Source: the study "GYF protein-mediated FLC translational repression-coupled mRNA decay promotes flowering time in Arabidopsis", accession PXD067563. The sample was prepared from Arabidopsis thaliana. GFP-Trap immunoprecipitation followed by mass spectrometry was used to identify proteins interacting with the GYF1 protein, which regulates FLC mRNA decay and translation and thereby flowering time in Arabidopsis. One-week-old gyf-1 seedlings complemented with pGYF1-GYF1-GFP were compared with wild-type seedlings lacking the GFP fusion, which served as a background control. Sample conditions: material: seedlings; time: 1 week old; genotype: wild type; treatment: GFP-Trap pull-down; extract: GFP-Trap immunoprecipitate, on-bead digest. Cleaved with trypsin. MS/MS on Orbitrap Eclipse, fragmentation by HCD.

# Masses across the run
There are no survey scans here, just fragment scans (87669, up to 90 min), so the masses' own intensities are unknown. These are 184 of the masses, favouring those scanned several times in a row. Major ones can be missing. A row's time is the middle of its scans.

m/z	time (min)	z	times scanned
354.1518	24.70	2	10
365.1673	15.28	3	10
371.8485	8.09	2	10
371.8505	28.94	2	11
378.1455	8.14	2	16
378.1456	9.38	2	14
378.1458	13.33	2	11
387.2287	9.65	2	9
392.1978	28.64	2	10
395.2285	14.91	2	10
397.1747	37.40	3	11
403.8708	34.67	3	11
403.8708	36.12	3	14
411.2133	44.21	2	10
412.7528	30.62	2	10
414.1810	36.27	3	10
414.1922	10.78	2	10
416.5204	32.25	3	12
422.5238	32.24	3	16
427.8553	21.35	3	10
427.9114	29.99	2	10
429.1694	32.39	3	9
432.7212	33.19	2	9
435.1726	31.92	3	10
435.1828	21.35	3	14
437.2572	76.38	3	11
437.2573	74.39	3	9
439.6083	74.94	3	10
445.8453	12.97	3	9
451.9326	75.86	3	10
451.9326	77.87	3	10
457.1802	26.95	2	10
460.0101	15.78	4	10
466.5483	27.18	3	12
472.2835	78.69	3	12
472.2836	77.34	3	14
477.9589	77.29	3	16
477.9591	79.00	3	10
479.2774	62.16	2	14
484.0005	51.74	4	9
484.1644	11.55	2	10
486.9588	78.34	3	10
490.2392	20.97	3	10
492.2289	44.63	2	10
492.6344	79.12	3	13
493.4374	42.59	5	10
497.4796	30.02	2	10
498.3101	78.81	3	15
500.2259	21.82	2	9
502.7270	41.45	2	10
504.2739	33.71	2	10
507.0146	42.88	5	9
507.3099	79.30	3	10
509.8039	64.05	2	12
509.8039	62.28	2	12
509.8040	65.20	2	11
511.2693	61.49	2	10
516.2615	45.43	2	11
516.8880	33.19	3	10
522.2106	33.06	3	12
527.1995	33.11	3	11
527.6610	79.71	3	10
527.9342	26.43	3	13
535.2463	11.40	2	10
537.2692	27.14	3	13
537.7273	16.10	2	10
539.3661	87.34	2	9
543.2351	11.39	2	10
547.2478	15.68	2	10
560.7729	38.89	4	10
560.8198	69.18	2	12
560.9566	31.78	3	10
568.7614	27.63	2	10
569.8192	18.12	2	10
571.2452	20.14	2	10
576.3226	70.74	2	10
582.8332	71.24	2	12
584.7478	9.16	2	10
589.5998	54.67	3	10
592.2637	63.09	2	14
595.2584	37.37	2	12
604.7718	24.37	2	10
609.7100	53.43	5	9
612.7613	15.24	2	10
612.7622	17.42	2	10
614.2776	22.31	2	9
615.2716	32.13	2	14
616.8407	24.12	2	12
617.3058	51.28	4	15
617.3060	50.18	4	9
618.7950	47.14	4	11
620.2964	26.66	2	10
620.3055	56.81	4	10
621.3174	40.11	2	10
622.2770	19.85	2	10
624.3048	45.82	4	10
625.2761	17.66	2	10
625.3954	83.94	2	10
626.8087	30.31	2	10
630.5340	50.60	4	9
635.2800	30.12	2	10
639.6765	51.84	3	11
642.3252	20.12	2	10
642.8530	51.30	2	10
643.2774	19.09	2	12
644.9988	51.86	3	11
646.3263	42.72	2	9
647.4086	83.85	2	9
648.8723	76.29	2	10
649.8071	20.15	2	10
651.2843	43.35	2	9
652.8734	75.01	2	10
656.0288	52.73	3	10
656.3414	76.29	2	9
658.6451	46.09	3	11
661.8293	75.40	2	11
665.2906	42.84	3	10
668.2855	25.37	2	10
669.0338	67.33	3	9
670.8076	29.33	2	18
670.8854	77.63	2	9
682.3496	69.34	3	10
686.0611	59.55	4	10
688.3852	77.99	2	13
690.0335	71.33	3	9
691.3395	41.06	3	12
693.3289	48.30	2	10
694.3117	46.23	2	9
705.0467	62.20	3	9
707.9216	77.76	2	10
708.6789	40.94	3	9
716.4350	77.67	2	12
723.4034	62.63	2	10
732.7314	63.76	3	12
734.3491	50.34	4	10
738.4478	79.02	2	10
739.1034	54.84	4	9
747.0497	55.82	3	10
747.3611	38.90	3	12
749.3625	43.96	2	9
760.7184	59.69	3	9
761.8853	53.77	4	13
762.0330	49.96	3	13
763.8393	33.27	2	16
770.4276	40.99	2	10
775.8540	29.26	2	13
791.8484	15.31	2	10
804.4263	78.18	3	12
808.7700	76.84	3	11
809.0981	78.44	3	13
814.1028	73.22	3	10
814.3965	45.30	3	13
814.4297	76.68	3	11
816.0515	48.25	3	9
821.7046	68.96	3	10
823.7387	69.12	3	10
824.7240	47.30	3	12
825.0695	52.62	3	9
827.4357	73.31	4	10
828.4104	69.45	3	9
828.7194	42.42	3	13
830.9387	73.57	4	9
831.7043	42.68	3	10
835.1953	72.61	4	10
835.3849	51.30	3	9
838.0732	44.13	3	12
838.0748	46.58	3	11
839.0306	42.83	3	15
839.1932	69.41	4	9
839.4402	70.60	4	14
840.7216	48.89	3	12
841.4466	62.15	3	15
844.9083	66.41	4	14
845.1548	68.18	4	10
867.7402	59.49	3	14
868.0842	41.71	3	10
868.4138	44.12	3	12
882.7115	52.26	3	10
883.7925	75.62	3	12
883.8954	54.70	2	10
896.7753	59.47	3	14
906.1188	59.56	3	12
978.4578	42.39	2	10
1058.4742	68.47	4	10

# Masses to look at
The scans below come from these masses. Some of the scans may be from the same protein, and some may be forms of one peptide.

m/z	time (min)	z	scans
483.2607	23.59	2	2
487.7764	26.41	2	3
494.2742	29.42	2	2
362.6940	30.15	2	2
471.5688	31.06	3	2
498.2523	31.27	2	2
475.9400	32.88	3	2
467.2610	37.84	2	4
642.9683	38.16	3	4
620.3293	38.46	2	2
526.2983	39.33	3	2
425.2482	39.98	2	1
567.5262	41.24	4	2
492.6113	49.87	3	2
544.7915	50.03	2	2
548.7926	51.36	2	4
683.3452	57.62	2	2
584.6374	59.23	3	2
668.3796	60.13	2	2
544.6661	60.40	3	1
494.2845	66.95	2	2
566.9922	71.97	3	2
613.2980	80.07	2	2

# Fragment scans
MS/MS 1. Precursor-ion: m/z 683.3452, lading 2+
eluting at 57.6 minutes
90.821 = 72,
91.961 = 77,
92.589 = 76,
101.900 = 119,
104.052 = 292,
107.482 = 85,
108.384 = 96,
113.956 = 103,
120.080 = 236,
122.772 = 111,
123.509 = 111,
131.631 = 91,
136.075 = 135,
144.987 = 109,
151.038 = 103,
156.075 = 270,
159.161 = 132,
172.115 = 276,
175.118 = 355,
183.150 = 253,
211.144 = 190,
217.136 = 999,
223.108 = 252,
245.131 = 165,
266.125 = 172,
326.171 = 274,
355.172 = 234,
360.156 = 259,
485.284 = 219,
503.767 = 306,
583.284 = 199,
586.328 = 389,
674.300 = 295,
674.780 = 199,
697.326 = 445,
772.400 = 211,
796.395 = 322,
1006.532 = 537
Top hit: MIDPLVNDLAQH (0.99)
From: Thioredoxin M2, chloroplastic (TRXM2, Q9SEU8)
Explained peaks: 217.136: a2; 1006.532: y9; 697.326: y6; 796.395: y7; 503.767: y9^2+; 104.052: Imm-M; 326.171: internal-IDP; 156.075: y1; 360.156: b3; 183.150: internal-PL-CO; 355.172: y3; 583.284: y5; 211.144: internal-PL; 266.125: y2-H2O; 245.131: b2

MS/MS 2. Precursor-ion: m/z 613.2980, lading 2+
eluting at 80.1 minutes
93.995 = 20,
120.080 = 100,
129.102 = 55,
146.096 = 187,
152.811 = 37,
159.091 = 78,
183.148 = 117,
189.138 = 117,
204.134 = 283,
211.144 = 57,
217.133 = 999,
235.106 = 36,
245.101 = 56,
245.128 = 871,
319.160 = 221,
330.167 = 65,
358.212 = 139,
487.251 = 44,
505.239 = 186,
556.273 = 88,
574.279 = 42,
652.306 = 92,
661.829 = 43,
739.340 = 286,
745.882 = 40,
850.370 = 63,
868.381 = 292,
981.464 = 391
Top hit: [Delta:H(2)C(2)]-FALESFWDGK (0.85)
From: 5-methyltetrahydropteroyltriglutamate--homocysteine methyltransferase 1 (MS1, O50008) (or a close relative)
Explained peaks: 217.133: a2; 245.128: b2; 981.464: y8; 868.381: y7; 739.340: y6; 204.134: y2; 319.160: y3; 146.096: a1; 505.239: y4; 358.212: b3; 120.080: Imm-F; 652.306: y5; 556.273: b5-H2O; 159.091: Imm-W; 330.167: internal-LES; 850.370: y7-H2O; 129.102: y1-H2O; 487.251: b4; 235.106: internal-SF

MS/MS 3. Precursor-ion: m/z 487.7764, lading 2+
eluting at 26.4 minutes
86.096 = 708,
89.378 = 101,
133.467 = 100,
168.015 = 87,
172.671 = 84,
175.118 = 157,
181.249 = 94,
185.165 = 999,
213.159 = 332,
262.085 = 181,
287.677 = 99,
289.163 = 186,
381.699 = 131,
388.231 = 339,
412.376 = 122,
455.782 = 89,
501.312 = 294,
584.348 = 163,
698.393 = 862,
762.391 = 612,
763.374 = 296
Top hit: LVNM[Oxidation]LVNR (0.99)
From: Small ribosomal subunit protein uS7cz/uS7cy (rps7-A, P61841)
Explained peaks: 185.165: a2; 698.393: y6-CH4SO; 86.096: Imm-L/I; 762.391: y6; 388.231: y3; 213.159: b2; 501.312: y4; 289.163: y2; 262.085: internal-NM[Oxidation]; 584.348: y5-CH4SO; 175.118: y1; 381.699: y6^2+

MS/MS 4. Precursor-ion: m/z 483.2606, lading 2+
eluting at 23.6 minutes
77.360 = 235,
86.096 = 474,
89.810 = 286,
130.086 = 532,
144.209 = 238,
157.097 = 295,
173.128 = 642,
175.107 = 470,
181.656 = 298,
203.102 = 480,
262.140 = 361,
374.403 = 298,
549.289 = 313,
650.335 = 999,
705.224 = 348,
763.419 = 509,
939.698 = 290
Top hit: TTLTSSLDK (0.99)
From: Thioredoxin M2, chloroplastic (TRXM2, Q9SEU8)
Explained peaks: 650.335: y6; 130.086: y1-NH3; 763.419: y7; 203.102: b2; 86.096: Imm-L/I; 175.107: a2; 262.140: y2; 549.289: y5

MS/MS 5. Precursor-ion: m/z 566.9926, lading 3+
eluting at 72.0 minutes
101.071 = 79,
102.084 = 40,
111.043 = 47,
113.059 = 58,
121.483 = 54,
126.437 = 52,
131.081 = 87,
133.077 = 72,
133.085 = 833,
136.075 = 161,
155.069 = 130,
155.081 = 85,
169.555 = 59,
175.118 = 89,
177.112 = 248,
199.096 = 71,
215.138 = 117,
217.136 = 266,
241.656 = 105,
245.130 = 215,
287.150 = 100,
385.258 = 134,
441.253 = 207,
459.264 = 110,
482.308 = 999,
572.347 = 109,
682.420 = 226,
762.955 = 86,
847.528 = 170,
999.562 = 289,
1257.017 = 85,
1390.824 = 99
Top hit: MIITLQPGYSIPPLR (0.99)
From: Large ribosomal subunit protein uL23cz/uL23cy (rpl23-A, P61845)
Explained peaks: 482.308: y4; 999.562: y9; 217.136: a2; 682.420: y6; 245.130: b2; 441.253: b4-H2O; 136.075: Imm-Y; 385.258: y3; 215.138: internal-IT; 459.264: b4; 572.347: b5; 241.656: y4^2+; 175.118: y1; 155.081: internal-PG; 101.071: Imm-Q

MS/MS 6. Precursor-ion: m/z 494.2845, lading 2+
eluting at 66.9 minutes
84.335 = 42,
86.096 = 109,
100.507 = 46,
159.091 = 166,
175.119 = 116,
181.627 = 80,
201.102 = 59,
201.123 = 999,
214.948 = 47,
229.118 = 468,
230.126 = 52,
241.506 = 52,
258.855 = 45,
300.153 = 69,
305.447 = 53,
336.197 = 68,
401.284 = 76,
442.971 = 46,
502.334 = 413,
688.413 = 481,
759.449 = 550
Top hit: DLAWTLLR (0.99)
From: V-type proton ATPase subunit B3 (VHA-B3, Q8W4E2) (or a close relative)
Explained peaks: 201.123: a2; 759.449: y6; 688.413: y5; 229.118: b2; 502.334: y4; 159.091: Imm-W; 175.119: y1; 86.096: Imm-L/I; 401.284: y3; 300.153: b3; 336.197: y5-NH3^2+

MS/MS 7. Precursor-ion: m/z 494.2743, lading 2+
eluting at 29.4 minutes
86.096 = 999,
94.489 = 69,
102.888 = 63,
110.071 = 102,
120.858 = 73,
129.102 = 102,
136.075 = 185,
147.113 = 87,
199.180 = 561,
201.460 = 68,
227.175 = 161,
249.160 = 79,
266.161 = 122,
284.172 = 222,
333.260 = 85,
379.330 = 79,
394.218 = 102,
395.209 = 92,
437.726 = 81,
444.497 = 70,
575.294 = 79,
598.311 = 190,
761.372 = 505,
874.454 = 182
Top hit: ILYWQHK (0.98)
From: Phospholipase D beta 1 (PLDBETA1, P93733) (or a close relative)
Explained peaks: 86.096: Imm-L/I; 199.180: a2; 761.372: y5; 284.172: y2; 598.311: y4; 136.075: Imm-Y; 874.454: y6; 227.175: b2; 266.161: y2-H2O; 110.071: Imm-H; 394.218: y3-H2O; 129.102: y1-H2O; 395.209: y3-NH3; 147.113: y1; 437.726: y6^2+

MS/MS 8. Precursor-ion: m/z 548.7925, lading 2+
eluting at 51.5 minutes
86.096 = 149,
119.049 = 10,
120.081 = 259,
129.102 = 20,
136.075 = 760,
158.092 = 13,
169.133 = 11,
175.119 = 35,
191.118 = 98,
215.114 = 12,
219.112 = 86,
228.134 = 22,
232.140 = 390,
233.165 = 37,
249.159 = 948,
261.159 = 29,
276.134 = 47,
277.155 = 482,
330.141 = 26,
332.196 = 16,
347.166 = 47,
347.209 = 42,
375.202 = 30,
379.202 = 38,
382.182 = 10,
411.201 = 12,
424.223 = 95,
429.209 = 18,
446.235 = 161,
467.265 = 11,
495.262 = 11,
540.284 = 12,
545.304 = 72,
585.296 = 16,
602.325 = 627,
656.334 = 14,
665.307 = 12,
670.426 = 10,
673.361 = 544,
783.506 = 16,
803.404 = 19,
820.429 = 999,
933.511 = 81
Top hit: YLFAGVVDGR (0.99)
From: 5-methyltetrahydropteroyltriglutamate--homocysteine methyltransferase 1 (MS1, O50008) (or a close relative)
Explained peaks: 820.429: y8; 249.159: a2; 136.075: Imm-Y; 602.325: y6; 673.361: y7; 277.155: b2; 232.140: y2; 120.081: Imm-F; 446.235: y4; 86.096: Imm-L/I; 191.118: internal-FA-CO; 424.223: b3; 219.112: internal-FA; 933.511: y9; 545.304: y5; 347.166: y3; 276.134: internal-FAG; 233.165: internal-LF-CO; 175.119: y1; 375.202: internal-FAGV; 261.159: internal-LF; 330.141: y3-NH3; 228.134: internal-AGV; 803.404: y8-NH3; 429.209: y4-NH3; 332.196: internal-LFA; 585.296: y6-NH3; 656.334: y7-NH3; 158.092: y1-NH3; 215.114: y2-NH3; 540.284: prec-NH3^2+; 467.265: y9^2+; 495.262: b4

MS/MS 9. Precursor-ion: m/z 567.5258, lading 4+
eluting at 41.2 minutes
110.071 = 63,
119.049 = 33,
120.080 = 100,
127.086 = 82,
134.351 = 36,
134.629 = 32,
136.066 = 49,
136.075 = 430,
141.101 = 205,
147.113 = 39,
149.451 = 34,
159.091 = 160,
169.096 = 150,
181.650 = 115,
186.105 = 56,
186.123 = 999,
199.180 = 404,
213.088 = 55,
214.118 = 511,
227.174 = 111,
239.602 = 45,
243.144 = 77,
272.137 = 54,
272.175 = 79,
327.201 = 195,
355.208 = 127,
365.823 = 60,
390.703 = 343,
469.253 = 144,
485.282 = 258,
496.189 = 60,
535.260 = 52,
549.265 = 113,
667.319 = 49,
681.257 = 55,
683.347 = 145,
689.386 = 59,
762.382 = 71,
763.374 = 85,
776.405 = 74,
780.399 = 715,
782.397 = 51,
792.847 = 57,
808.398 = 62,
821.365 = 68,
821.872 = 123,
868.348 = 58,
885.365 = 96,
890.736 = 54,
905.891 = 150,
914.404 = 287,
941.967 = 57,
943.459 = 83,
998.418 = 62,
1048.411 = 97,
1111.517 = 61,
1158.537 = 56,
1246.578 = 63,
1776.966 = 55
Top hit: NVIIWGN[Deamidated]HSSSQYPDVNHAK (0.90); or NVIIWGNHSSSQ[Deamidated]YPDVNHAK (0.10)
Same sequence; the site is what is uncertain.
From: Malate dehydrogenase 1, cytoplasmic (MDH1, P93819)
Explained peaks (first sequence): 186.123: a2; 780.399: y7; 214.118: b2; 136.075: Imm-Y; 199.180: internal-II-CO; 390.703: y7^2+; 914.404: y16^2+; 327.201: b3; 159.091: Imm-W; 905.891: y16-NH3^2+; 683.347: y6; 469.253: y4; 355.208: y3; 821.872: y15^2+ 13C; 227.174: internal-II; 763.374: y7-NH3; 943.459: y8; 762.382: y7-H2O; 821.365: y15^2+; 110.071: Imm-H; 792.847: y14^2+; 213.088: internal-PD; 147.113: y1

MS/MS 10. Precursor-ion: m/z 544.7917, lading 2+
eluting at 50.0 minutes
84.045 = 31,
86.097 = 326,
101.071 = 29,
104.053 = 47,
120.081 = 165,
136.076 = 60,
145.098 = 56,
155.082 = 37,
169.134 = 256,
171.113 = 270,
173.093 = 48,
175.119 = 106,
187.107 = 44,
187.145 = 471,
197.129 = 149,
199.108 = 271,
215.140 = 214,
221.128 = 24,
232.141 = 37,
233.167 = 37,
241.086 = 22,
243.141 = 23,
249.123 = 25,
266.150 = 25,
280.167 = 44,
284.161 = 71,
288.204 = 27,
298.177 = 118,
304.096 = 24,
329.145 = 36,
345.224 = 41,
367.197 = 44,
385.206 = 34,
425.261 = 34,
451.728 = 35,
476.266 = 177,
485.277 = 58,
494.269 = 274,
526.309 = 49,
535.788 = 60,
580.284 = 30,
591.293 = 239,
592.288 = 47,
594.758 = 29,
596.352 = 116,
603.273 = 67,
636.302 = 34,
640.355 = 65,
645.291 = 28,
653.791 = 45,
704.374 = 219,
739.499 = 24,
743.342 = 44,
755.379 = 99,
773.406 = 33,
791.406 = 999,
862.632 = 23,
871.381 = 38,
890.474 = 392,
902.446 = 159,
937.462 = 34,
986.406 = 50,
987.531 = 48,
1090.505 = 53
Top hit: TPVSLDMLGR (0.99)
From: V-type proton ATPase subunit B3 (VHA-B3, Q8W4E2) (or a close relative)
Explained peaks: 791.406: y7; 890.474: y8; 86.097: Imm-L/I; 494.269: y9^2+; 199.108: b2; 171.113: a2; 169.134: internal-PV-CO; 591.293: y5; 704.374: y6; 476.266: y4; 197.129: internal-PV; 298.177: b3; 175.119: y1; 284.161: internal-PVS; 535.788: prec-H2O^2+; 987.531: y9; 104.053: Imm-M; 187.107: internal-VS; 367.197: b4-H2O; 280.167: b3-H2O; 345.224: y3; 232.141: y2; 385.206: b4; 773.406: y7-H2O; 266.150: internal-PVS-H2O

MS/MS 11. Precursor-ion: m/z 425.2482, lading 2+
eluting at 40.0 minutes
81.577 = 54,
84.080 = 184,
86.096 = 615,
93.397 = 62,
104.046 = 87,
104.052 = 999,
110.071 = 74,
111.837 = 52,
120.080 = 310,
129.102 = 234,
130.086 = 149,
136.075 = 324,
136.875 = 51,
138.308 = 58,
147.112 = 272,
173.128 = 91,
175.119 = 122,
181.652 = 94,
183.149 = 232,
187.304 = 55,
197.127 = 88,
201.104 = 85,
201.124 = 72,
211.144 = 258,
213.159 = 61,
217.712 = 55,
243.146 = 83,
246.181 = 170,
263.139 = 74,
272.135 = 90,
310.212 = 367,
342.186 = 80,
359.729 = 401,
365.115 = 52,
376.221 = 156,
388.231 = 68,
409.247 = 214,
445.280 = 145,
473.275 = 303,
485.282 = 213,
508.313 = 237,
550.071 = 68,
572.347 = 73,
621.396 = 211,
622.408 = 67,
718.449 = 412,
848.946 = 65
Top hit: MPLVYVK (0.99)
From: Shaggy-related protein kinase gamma (ASK3, P43289) (or a close relative)
Explained peaks: 104.052: Imm-M; 86.096: Imm-L/I; 718.449: y6; 359.729: y6^2+; 310.212: internal-PLV; 136.075: Imm-Y; 473.275: internal-PLVY; 147.112: y1; 211.144: internal-PL; 508.313: y4; 129.102: y1-H2O; 183.149: internal-PL-CO; 409.247: y3; 621.396: y5; 84.080: Imm-K-NH3; 246.181: y2; 376.221: internal-LVY; 130.086: y1-NH3; 201.104: a2; 342.186: b3; 263.139: internal-VY; 572.347: internal-PLVYV; 213.159: internal-LV

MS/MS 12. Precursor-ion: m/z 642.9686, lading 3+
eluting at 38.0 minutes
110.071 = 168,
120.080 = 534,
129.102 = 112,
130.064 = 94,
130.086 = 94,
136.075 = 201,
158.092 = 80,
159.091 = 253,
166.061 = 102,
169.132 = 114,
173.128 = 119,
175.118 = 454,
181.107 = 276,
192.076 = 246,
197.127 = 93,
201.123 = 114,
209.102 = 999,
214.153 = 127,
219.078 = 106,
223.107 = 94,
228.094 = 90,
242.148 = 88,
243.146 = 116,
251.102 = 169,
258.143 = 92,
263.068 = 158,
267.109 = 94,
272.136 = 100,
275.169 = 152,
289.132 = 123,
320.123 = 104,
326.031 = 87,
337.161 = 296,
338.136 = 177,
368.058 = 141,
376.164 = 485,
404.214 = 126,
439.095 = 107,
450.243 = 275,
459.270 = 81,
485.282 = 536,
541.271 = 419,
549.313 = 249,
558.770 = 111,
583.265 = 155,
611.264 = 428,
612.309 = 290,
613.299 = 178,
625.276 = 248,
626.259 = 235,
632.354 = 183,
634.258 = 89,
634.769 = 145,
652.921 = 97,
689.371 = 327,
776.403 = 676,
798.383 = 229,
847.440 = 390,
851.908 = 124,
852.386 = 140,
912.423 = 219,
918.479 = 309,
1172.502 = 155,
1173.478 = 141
Top hit: AHQLVMDGYNWAHEQK (0.65); or AHQLVM[Oxidation]DGFNWAHEQK (0.25)
Another sequence also explains some of the peaks.
From: Serine/threonine-protein phosphatase PP2A-3 catalytic subunit (PP2A3, Q07100), if the peptide is right
Explained peaks (first sequence): 209.102: b2; 541.271: y4; 337.161: b3; 612.309: y5; 181.107: a2; 450.243: b4; 159.091: Imm-W; 549.313: b5; 798.383: y6; 912.423: y7; 136.075: Imm-Y; 110.071: Imm-H; 275.169: y2; 404.214: y3; 129.102: y1-H2O; 130.086: y1-NH3; 258.143: y2-NH3

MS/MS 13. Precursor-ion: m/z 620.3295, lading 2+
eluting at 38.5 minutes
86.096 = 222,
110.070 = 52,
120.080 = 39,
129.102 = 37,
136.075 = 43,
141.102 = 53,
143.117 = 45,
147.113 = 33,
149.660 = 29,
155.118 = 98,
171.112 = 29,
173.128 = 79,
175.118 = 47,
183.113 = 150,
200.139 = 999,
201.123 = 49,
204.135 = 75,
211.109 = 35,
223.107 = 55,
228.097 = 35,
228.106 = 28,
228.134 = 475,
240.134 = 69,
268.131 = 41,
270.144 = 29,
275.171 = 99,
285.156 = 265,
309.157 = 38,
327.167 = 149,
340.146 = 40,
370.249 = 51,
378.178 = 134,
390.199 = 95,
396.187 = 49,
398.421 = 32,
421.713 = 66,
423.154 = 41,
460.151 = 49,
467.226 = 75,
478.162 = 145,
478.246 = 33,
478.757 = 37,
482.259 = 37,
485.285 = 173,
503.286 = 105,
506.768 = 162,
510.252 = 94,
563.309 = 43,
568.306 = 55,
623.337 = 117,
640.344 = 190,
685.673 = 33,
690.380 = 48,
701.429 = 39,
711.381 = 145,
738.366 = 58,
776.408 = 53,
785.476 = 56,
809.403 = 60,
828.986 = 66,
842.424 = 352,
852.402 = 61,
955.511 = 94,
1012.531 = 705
Top hit: NIGIMAHIDAGK (0.99)
From: Elongation factor G, chloroplastic (CPEFG, Q9SI75)
Explained peaks: 200.139: a2; 1012.531: y10; 228.134: b2; 842.424: y8; 285.156: b3; 86.096: Imm-L/I; 640.344: y6; 506.768: y10^2+; 711.381: y7; 503.286: y5; 275.171: y3; 390.199: y4; 955.511: y9; 510.252: b10-NH3^2+; 204.135: y2; 421.713: y8^2+; 110.070: Imm-H; 143.117: internal-IG-CO; 563.309: y11^2+; 268.131: b3-NH3; 340.146: internal-MAH; 129.102: y1-H2O; 211.109: b2-NH3; 147.113: y1; 171.112: internal-IG

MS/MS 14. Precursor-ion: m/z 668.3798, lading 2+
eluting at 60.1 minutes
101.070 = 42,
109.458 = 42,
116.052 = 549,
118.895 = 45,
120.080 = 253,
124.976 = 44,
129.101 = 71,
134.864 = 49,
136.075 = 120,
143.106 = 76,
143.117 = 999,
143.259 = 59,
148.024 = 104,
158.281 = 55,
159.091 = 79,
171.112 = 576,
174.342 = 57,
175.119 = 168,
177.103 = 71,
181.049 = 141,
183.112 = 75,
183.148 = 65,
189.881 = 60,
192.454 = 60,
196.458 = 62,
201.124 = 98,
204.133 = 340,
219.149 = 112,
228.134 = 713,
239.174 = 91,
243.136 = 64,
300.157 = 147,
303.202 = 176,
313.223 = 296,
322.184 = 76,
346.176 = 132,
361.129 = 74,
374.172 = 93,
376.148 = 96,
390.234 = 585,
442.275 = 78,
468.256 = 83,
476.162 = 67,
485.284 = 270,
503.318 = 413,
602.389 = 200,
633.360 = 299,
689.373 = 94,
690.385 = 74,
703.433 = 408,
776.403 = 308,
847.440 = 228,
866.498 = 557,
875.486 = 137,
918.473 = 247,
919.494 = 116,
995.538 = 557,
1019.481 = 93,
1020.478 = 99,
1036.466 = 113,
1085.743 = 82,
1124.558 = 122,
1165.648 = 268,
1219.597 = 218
Top hit: GLGLEYTVISVGK (0.99)
From: ATP synthase gamma chain 1, chloroplastic (ATPC1, Q01908)
Explained peaks: 143.117: a2; 228.134: b3; 390.234: y4; 171.112: b2; 866.498: y8; 995.538: y9; 503.318: y5; 703.433: y7; 204.133: y2; 1165.648: y11; 602.389: y6; 303.202: y3; 300.157: internal-GLE; 136.075: Imm-Y; 201.124: internal-TV; 183.112: internal-TV-H2O; 129.101: y1-H2O; 243.136: internal-LE

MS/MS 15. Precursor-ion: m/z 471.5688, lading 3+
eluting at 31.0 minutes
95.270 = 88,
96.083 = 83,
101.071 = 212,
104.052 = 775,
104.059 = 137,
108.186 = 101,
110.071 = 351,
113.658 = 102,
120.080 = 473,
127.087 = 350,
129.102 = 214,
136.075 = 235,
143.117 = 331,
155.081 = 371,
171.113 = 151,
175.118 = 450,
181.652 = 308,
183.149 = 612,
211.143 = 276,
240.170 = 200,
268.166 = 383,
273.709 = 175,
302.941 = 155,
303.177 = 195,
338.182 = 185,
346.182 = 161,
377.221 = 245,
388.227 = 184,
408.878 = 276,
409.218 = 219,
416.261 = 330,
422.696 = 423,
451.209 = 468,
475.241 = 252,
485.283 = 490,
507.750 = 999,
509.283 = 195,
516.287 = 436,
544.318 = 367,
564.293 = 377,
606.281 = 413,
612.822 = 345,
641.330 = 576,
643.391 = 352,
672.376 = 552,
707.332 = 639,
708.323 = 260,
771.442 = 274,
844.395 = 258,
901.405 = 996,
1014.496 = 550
Top hit: MGPILGHTMHYR (0.99)
From: Large ribosomal subunit protein uL23cz/uL23cy (rpl23-A, P61845)
Explained peaks: 507.750: y8^2+; 901.405: y7; 104.052: Imm-M; 707.332: y5; 183.149: internal-PI-CO; 641.330: y11^2+; 1014.496: y8; 451.209: y7^2+; 175.118: y1; 422.696: y6^2+; 606.281: y4; 268.166: internal-GPI; 564.293: y9^2+; 155.081: internal-GP; 110.071: Imm-H; 127.087: internal-GP-CO; 612.822: y10^2+; 211.143: internal-PI; 844.395: y6; 475.241: y3; 136.075: Imm-Y; 409.218: internal-LGHT; 338.182: y2
Likely also present: GIQVQIAGR (2+), giving 171.113: b2; 303.177: y3; 416.261: y4; 544.318: y5; 643.391: y6; 771.442: y7

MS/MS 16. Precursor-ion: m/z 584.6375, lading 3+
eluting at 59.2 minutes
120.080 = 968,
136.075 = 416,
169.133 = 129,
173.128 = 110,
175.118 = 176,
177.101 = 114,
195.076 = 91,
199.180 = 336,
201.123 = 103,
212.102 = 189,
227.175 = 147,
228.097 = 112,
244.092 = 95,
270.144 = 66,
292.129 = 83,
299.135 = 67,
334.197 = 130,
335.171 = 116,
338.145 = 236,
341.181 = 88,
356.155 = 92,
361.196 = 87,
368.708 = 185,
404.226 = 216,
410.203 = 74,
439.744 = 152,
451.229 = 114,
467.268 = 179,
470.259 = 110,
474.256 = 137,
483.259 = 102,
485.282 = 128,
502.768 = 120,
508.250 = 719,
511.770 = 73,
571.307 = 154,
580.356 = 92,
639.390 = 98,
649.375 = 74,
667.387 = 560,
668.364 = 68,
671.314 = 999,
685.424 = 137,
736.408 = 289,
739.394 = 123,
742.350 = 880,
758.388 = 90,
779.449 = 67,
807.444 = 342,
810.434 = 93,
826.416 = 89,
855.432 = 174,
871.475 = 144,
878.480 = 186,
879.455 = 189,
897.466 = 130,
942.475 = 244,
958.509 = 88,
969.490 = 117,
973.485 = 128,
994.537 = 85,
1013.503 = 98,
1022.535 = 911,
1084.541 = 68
Top hit: IINEPTAASLAYGFER (0.99)
From: Heat shock 70 kDa protein 7, chloroplastic (HSP70-7, Q9LTX9)
Explained peaks: 671.314: y5; 120.080: Imm-F; 742.350: y6; 508.250: y4; 136.075: Imm-Y; 199.180: a2; 942.475: y8; 879.455: b9-H2O; 175.118: y1; 855.432: y7; 227.175: b2; 897.466: b9; 739.394: b7; 451.229: y3; 470.259: b4; 173.128: internal-SL-CO; 201.123: internal-SL; 1013.503: y9; 244.092: internal-NE; 810.434: b8; 341.181: internal-PTAA; 292.129: internal-AYG; 668.364: b6; 1084.541: y10; 270.144: internal-PTA

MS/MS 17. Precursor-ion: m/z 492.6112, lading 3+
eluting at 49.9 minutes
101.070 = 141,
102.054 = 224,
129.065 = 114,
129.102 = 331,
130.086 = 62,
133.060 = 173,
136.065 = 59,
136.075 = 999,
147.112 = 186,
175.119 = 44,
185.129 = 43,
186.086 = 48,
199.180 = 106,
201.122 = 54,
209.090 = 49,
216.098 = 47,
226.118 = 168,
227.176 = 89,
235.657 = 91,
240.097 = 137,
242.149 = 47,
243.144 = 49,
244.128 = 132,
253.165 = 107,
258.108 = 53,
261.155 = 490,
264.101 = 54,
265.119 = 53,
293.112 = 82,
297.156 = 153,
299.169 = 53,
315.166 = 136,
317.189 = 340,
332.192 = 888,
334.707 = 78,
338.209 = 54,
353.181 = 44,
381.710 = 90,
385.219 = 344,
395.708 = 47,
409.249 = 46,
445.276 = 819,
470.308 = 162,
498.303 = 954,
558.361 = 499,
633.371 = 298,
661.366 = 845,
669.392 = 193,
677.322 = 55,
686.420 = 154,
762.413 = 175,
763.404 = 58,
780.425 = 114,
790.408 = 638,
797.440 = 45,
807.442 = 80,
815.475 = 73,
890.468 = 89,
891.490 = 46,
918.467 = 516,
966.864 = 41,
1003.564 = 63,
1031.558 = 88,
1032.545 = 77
Top hit: IRDLYEQLIANK (0.99)
From: Phosphoribulokinase, chloroplastic (At1g32060, P25697)
Explained peaks: 136.075: Imm-Y; 498.303: b4; 332.192: y3; 661.366: b5; 445.276: y4; 790.408: b6; 918.467: b7; 558.361: y5; 261.155: y2; 385.219: b3; 129.102: y1-H2O; 633.371: a5; 102.054: Imm-E; 669.392: y6-NH3; 147.112: y1; 762.413: a6; 470.308: a4; 686.420: y6; 101.070: Imm-Q; 240.097: internal-EQ-H2O; 315.166: y3-NH3; 244.128: y2-NH3; 253.165: b2-NH3; 199.180: internal-LI-CO; 227.176: internal-LI; 890.468: a7; 1031.558: b8; 293.112: internal-YE; 130.086: y1-NH3; 299.169: internal-IAN; 258.108: internal-EQ; 265.119: internal-YE-CO; 243.144: y2-H2O; 186.086: internal-AN; 395.708: b6^2+; 242.149: internal-QL; 185.129: internal-IA

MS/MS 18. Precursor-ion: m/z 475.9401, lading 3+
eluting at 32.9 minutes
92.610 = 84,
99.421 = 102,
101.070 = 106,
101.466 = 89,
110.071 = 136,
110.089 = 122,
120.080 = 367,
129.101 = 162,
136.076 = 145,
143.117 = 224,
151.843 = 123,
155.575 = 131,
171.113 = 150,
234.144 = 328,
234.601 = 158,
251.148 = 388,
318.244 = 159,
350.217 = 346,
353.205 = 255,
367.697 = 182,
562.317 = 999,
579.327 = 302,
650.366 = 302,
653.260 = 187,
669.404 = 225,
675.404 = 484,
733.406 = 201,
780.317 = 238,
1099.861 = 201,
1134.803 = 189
Top hit: IHVTQATLGTGLSK (0.99)
From: Peptidyl-prolyl cis-trans isomerase FKBP53 (FKBP53, Q93ZG9)
Explained peaks: 562.317: y6; 675.404: y7; 251.148: b2; 350.217: b3; 234.144: y2; 579.327: b5; 650.366: b6; 143.117: internal-LG-CO; 733.406: b7-H2O; 367.697: b7-NH3^2+; 129.101: y1-H2O; 171.113: internal-LG; 110.071: Imm-H; 101.070: Imm-Q

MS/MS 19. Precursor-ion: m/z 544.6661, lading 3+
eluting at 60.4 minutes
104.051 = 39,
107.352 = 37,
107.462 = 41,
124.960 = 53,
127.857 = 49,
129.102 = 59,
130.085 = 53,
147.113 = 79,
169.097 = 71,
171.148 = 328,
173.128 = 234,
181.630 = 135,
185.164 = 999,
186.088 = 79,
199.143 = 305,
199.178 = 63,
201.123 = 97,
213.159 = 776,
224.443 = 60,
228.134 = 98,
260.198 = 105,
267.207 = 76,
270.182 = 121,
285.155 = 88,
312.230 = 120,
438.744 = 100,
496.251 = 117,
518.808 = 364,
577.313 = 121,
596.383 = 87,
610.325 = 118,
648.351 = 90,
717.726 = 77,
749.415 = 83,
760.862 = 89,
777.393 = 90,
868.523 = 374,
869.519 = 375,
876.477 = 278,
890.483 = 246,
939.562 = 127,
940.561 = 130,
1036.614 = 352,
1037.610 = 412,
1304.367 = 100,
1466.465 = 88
Top hit: VLVVANPANT[Dehydrated]NALILK (0.35)
From: Malate dehydrogenase 1, cytoplasmic (MDH1, P93819) (or a close relative), if the peptide is right
Explained peaks: 185.164: a2; 213.159: b2; 1037.610: y10 13C; 869.519: y8 13C; 868.523: y8; 518.808: y10^2+; 1036.614: y10; 171.148: internal-VV-CO; 199.143: internal-VV; 940.561: y9 13C; 939.562: y9; 270.182: internal-VVA; 312.230: b3; 260.198: y2; 285.155: internal-VAN; 596.383: b6; 186.088: internal-AN; 147.113: y1; 169.097: internal-PA; 129.102: y1-H2O; 130.085: y1-NH3

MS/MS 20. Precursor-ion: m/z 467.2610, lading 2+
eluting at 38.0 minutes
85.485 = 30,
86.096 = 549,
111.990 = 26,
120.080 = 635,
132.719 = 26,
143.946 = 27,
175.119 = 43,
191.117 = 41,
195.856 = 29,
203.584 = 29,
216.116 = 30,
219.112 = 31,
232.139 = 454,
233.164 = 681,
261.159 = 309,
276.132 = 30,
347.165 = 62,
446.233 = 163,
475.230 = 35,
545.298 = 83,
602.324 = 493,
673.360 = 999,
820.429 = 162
Against scan 8, the neutral mass is about 163.06 Da lighter. Shared peaks include that scan's y1, y2, y3, y4, y5, y6, y7 and y8. Moved by the same mass: scan 8's b3 to 261.159 (b2 here).
Top hit: LFAGVVDGR (0.99)
From: 5-methyltetrahydropteroyltriglutamate--homocysteine methyltransferase 1 (MS1, O50008) (or a close relative)
Explained peaks: 673.360: y7; 233.164: a2; 120.080: Imm-F; 86.096: Imm-L/I; 602.324: y6; 232.139: y2; 261.159: b2; 446.233: y4; 820.429: y8; 545.298: y5; 347.165: y3; 175.119: y1; 191.117: internal-FA-CO; 219.112: internal-FA; 276.132: internal-FAG

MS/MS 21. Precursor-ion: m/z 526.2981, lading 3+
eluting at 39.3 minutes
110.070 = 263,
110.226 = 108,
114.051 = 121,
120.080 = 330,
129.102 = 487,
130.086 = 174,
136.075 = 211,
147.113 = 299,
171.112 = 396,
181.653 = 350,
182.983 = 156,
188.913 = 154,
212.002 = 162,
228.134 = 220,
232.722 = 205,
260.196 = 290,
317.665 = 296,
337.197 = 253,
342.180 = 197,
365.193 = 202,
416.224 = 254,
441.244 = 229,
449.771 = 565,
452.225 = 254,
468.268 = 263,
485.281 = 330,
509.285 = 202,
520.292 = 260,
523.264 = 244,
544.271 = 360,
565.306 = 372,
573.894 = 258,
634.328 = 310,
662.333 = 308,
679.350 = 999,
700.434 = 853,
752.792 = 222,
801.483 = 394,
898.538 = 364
Top hit: GVAHSLNPTNNLVLK (0.99)
From: Dolichyl-diphosphooligosaccharide--protein glycosyltransferase 48 kDa subunit (OST48, Q944K2)
Explained peaks: 679.350: b7; 700.434: y6; 449.771: y8^2+; 129.102: a2; 171.112: internal-VA; 801.483: y7; 565.306: b6; 898.538: y8; 544.271: b11-H2O^2+; 147.113: y1; 260.196: y2; 110.070: Imm-H; 520.292: prec-H2O^3+; 452.225: b5; 337.197: a4; 441.244: internal-NNLV; 228.134: b3; 365.193: b4; 342.180: internal-NNL; 130.086: y1-NH3

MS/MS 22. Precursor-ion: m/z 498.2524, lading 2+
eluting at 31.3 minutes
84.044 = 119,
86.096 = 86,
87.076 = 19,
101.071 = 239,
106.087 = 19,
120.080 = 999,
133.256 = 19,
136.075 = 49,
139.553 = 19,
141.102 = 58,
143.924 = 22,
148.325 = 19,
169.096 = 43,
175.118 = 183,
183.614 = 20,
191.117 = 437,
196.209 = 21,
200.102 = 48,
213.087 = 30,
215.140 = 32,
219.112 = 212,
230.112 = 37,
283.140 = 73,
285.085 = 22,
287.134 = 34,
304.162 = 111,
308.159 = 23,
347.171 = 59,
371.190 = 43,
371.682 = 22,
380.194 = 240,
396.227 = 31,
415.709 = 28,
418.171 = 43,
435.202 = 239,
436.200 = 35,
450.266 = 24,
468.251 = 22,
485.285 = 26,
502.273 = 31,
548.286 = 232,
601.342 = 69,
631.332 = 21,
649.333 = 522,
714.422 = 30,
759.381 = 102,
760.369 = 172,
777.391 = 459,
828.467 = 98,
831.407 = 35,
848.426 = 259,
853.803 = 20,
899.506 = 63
Top hit: FAQTLMER (0.99)
From: Serine hydroxymethyltransferase 1, mitochondrial (SHM1, Q9SZJ5)
Explained peaks: 120.080: Imm-F; 649.333: y5; 777.391: y6; 191.117: a2; 848.426: y7; 380.194: y6-H2O^2+; 101.071: Imm-Q; 435.202: y3; 548.286: y4; 219.112: b2; 175.118: y1; 760.369: y6-NH3; 84.044: Imm-E-H2O; 304.162: y2; 759.381: y6-H2O; 86.096: Imm-L/I; 347.171: b3; 200.102: internal-AQ; 418.171: y3-NH3; 230.112: internal-QT; 831.407: y7-NH3; 287.134: y2-NH3; 215.140: internal-TL; 415.709: y7-H2O^2+

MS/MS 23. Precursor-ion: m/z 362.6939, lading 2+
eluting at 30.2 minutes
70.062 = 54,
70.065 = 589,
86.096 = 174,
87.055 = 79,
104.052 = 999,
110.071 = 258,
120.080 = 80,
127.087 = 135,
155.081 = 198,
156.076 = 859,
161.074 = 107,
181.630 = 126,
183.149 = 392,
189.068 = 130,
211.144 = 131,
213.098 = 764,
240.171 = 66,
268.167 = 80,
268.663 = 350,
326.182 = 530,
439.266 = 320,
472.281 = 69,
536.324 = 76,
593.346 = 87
Against scan 15, this peptide measures about 688.31 Da lighter. Shifted by that mass, divided by the ion's charge: scan 15's y7 to 213.098 (y2 here), y8 to 326.182 (y3 here), y10^2+ to 268.663 (y5^2+ here).
Top hit: MGPILGH (0.99)
From: Large ribosomal subunit protein uL23cz/uL23cy (rpl23-A, P61845)
Explained peaks: 104.052: Imm-M; 156.076: y1; 213.098: y2; 70.065: Imm-P; 326.182: y3; 183.149: internal-PI-CO; 268.663: y5^2+; 439.266: y4; 110.071: Imm-H; 155.081: internal-GP; 86.096: Imm-L/I; 127.087: internal-GP-CO; 211.144: internal-PI; 189.068: b2; 161.074: a2; 593.346: y6; 268.167: internal-GPI; 536.324: y5

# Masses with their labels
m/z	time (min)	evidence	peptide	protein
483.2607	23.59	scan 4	TTLTSSLDK	TRXM2
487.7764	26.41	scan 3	LVNM[Oxidation]LVNR	rps7-A
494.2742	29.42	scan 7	ILYWQHK	PLDBETA1 (or a close relative)
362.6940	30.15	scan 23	MGPILGH	rpl23-A
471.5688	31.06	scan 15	MGPILGHTMHYR	rpl23-A
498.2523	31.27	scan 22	FAQTLMER	SHM1
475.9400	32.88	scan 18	IHVTQATLGTGLSK	FKBP53
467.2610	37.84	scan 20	LFAGVVDGR	MS1 (or a close relative)
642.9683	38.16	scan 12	AHQLVMDGYNWAHEQK (uncertain)	PP2A3, if the peptide is right
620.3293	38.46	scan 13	NIGIMAHIDAGK	CPEFG
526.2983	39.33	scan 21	GVAHSLNPTNNLVLK	OST48
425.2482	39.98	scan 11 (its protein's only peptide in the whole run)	MPLVYVK	ASK3 (or a close relative) (rests on one peptide)
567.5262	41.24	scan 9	NVIIWGN[Deamidated]HSSSQYPDVNHAK (site uncertain)	MDH1
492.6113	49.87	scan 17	IRDLYEQLIANK	At1g32060
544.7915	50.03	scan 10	TPVSLDMLGR	VHA-B3 (or a close relative)
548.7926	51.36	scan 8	YLFAGVVDGR	MS1 (or a close relative)
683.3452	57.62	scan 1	MIDPLVNDLAQH	TRXM2
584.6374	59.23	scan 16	IINEPTAASLAYGFER	HSP70-7
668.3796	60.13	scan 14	GLGLEYTVISVGK	ATPC1
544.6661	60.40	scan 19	VLVVANPANT[Dehydrated]NALILK (only a guess)	MDH1 (or a close relative), if the peptide is right
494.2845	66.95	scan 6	DLAWTLLR	VHA-B3 (or a close relative)
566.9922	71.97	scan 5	MIITLQPGYSIPPLR	rpl23-A
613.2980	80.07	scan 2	[Delta:H(2)C(2)]-FALESFWDGK	MS1 (or a close relative)

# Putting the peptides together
- Scans 1 and 4: 2 peptides of Thioredoxin M2, chloroplastic (TRXM2, Q9SEU8). These scans cover residues 115-126 and 175-183 of its 186 residues.
- Scans 2, 8 and 20: 3 peptides of 5-methyltetrahydropteroyltriglutamate--homocysteine methyltransferase 1 (MS1, O50008). These scans cover residues 19-28 and 287-296 of its 765 residues. Each could also come from a close relative.
- Scans 5, 15 and 23: 3 peptides of Large ribosomal subunit protein uL23cz/uL23cy (rpl23-A, P61845). These scans cover residues 62-73 and 75-89 of its 93 residues.
- Scans 6 and 10: 2 peptides of V-type proton ATPase subunit B3 (VHA-B3, Q8W4E2). These scans cover residues 93-102 and 455-462 of its 487 residues. Each could also come from a close relative.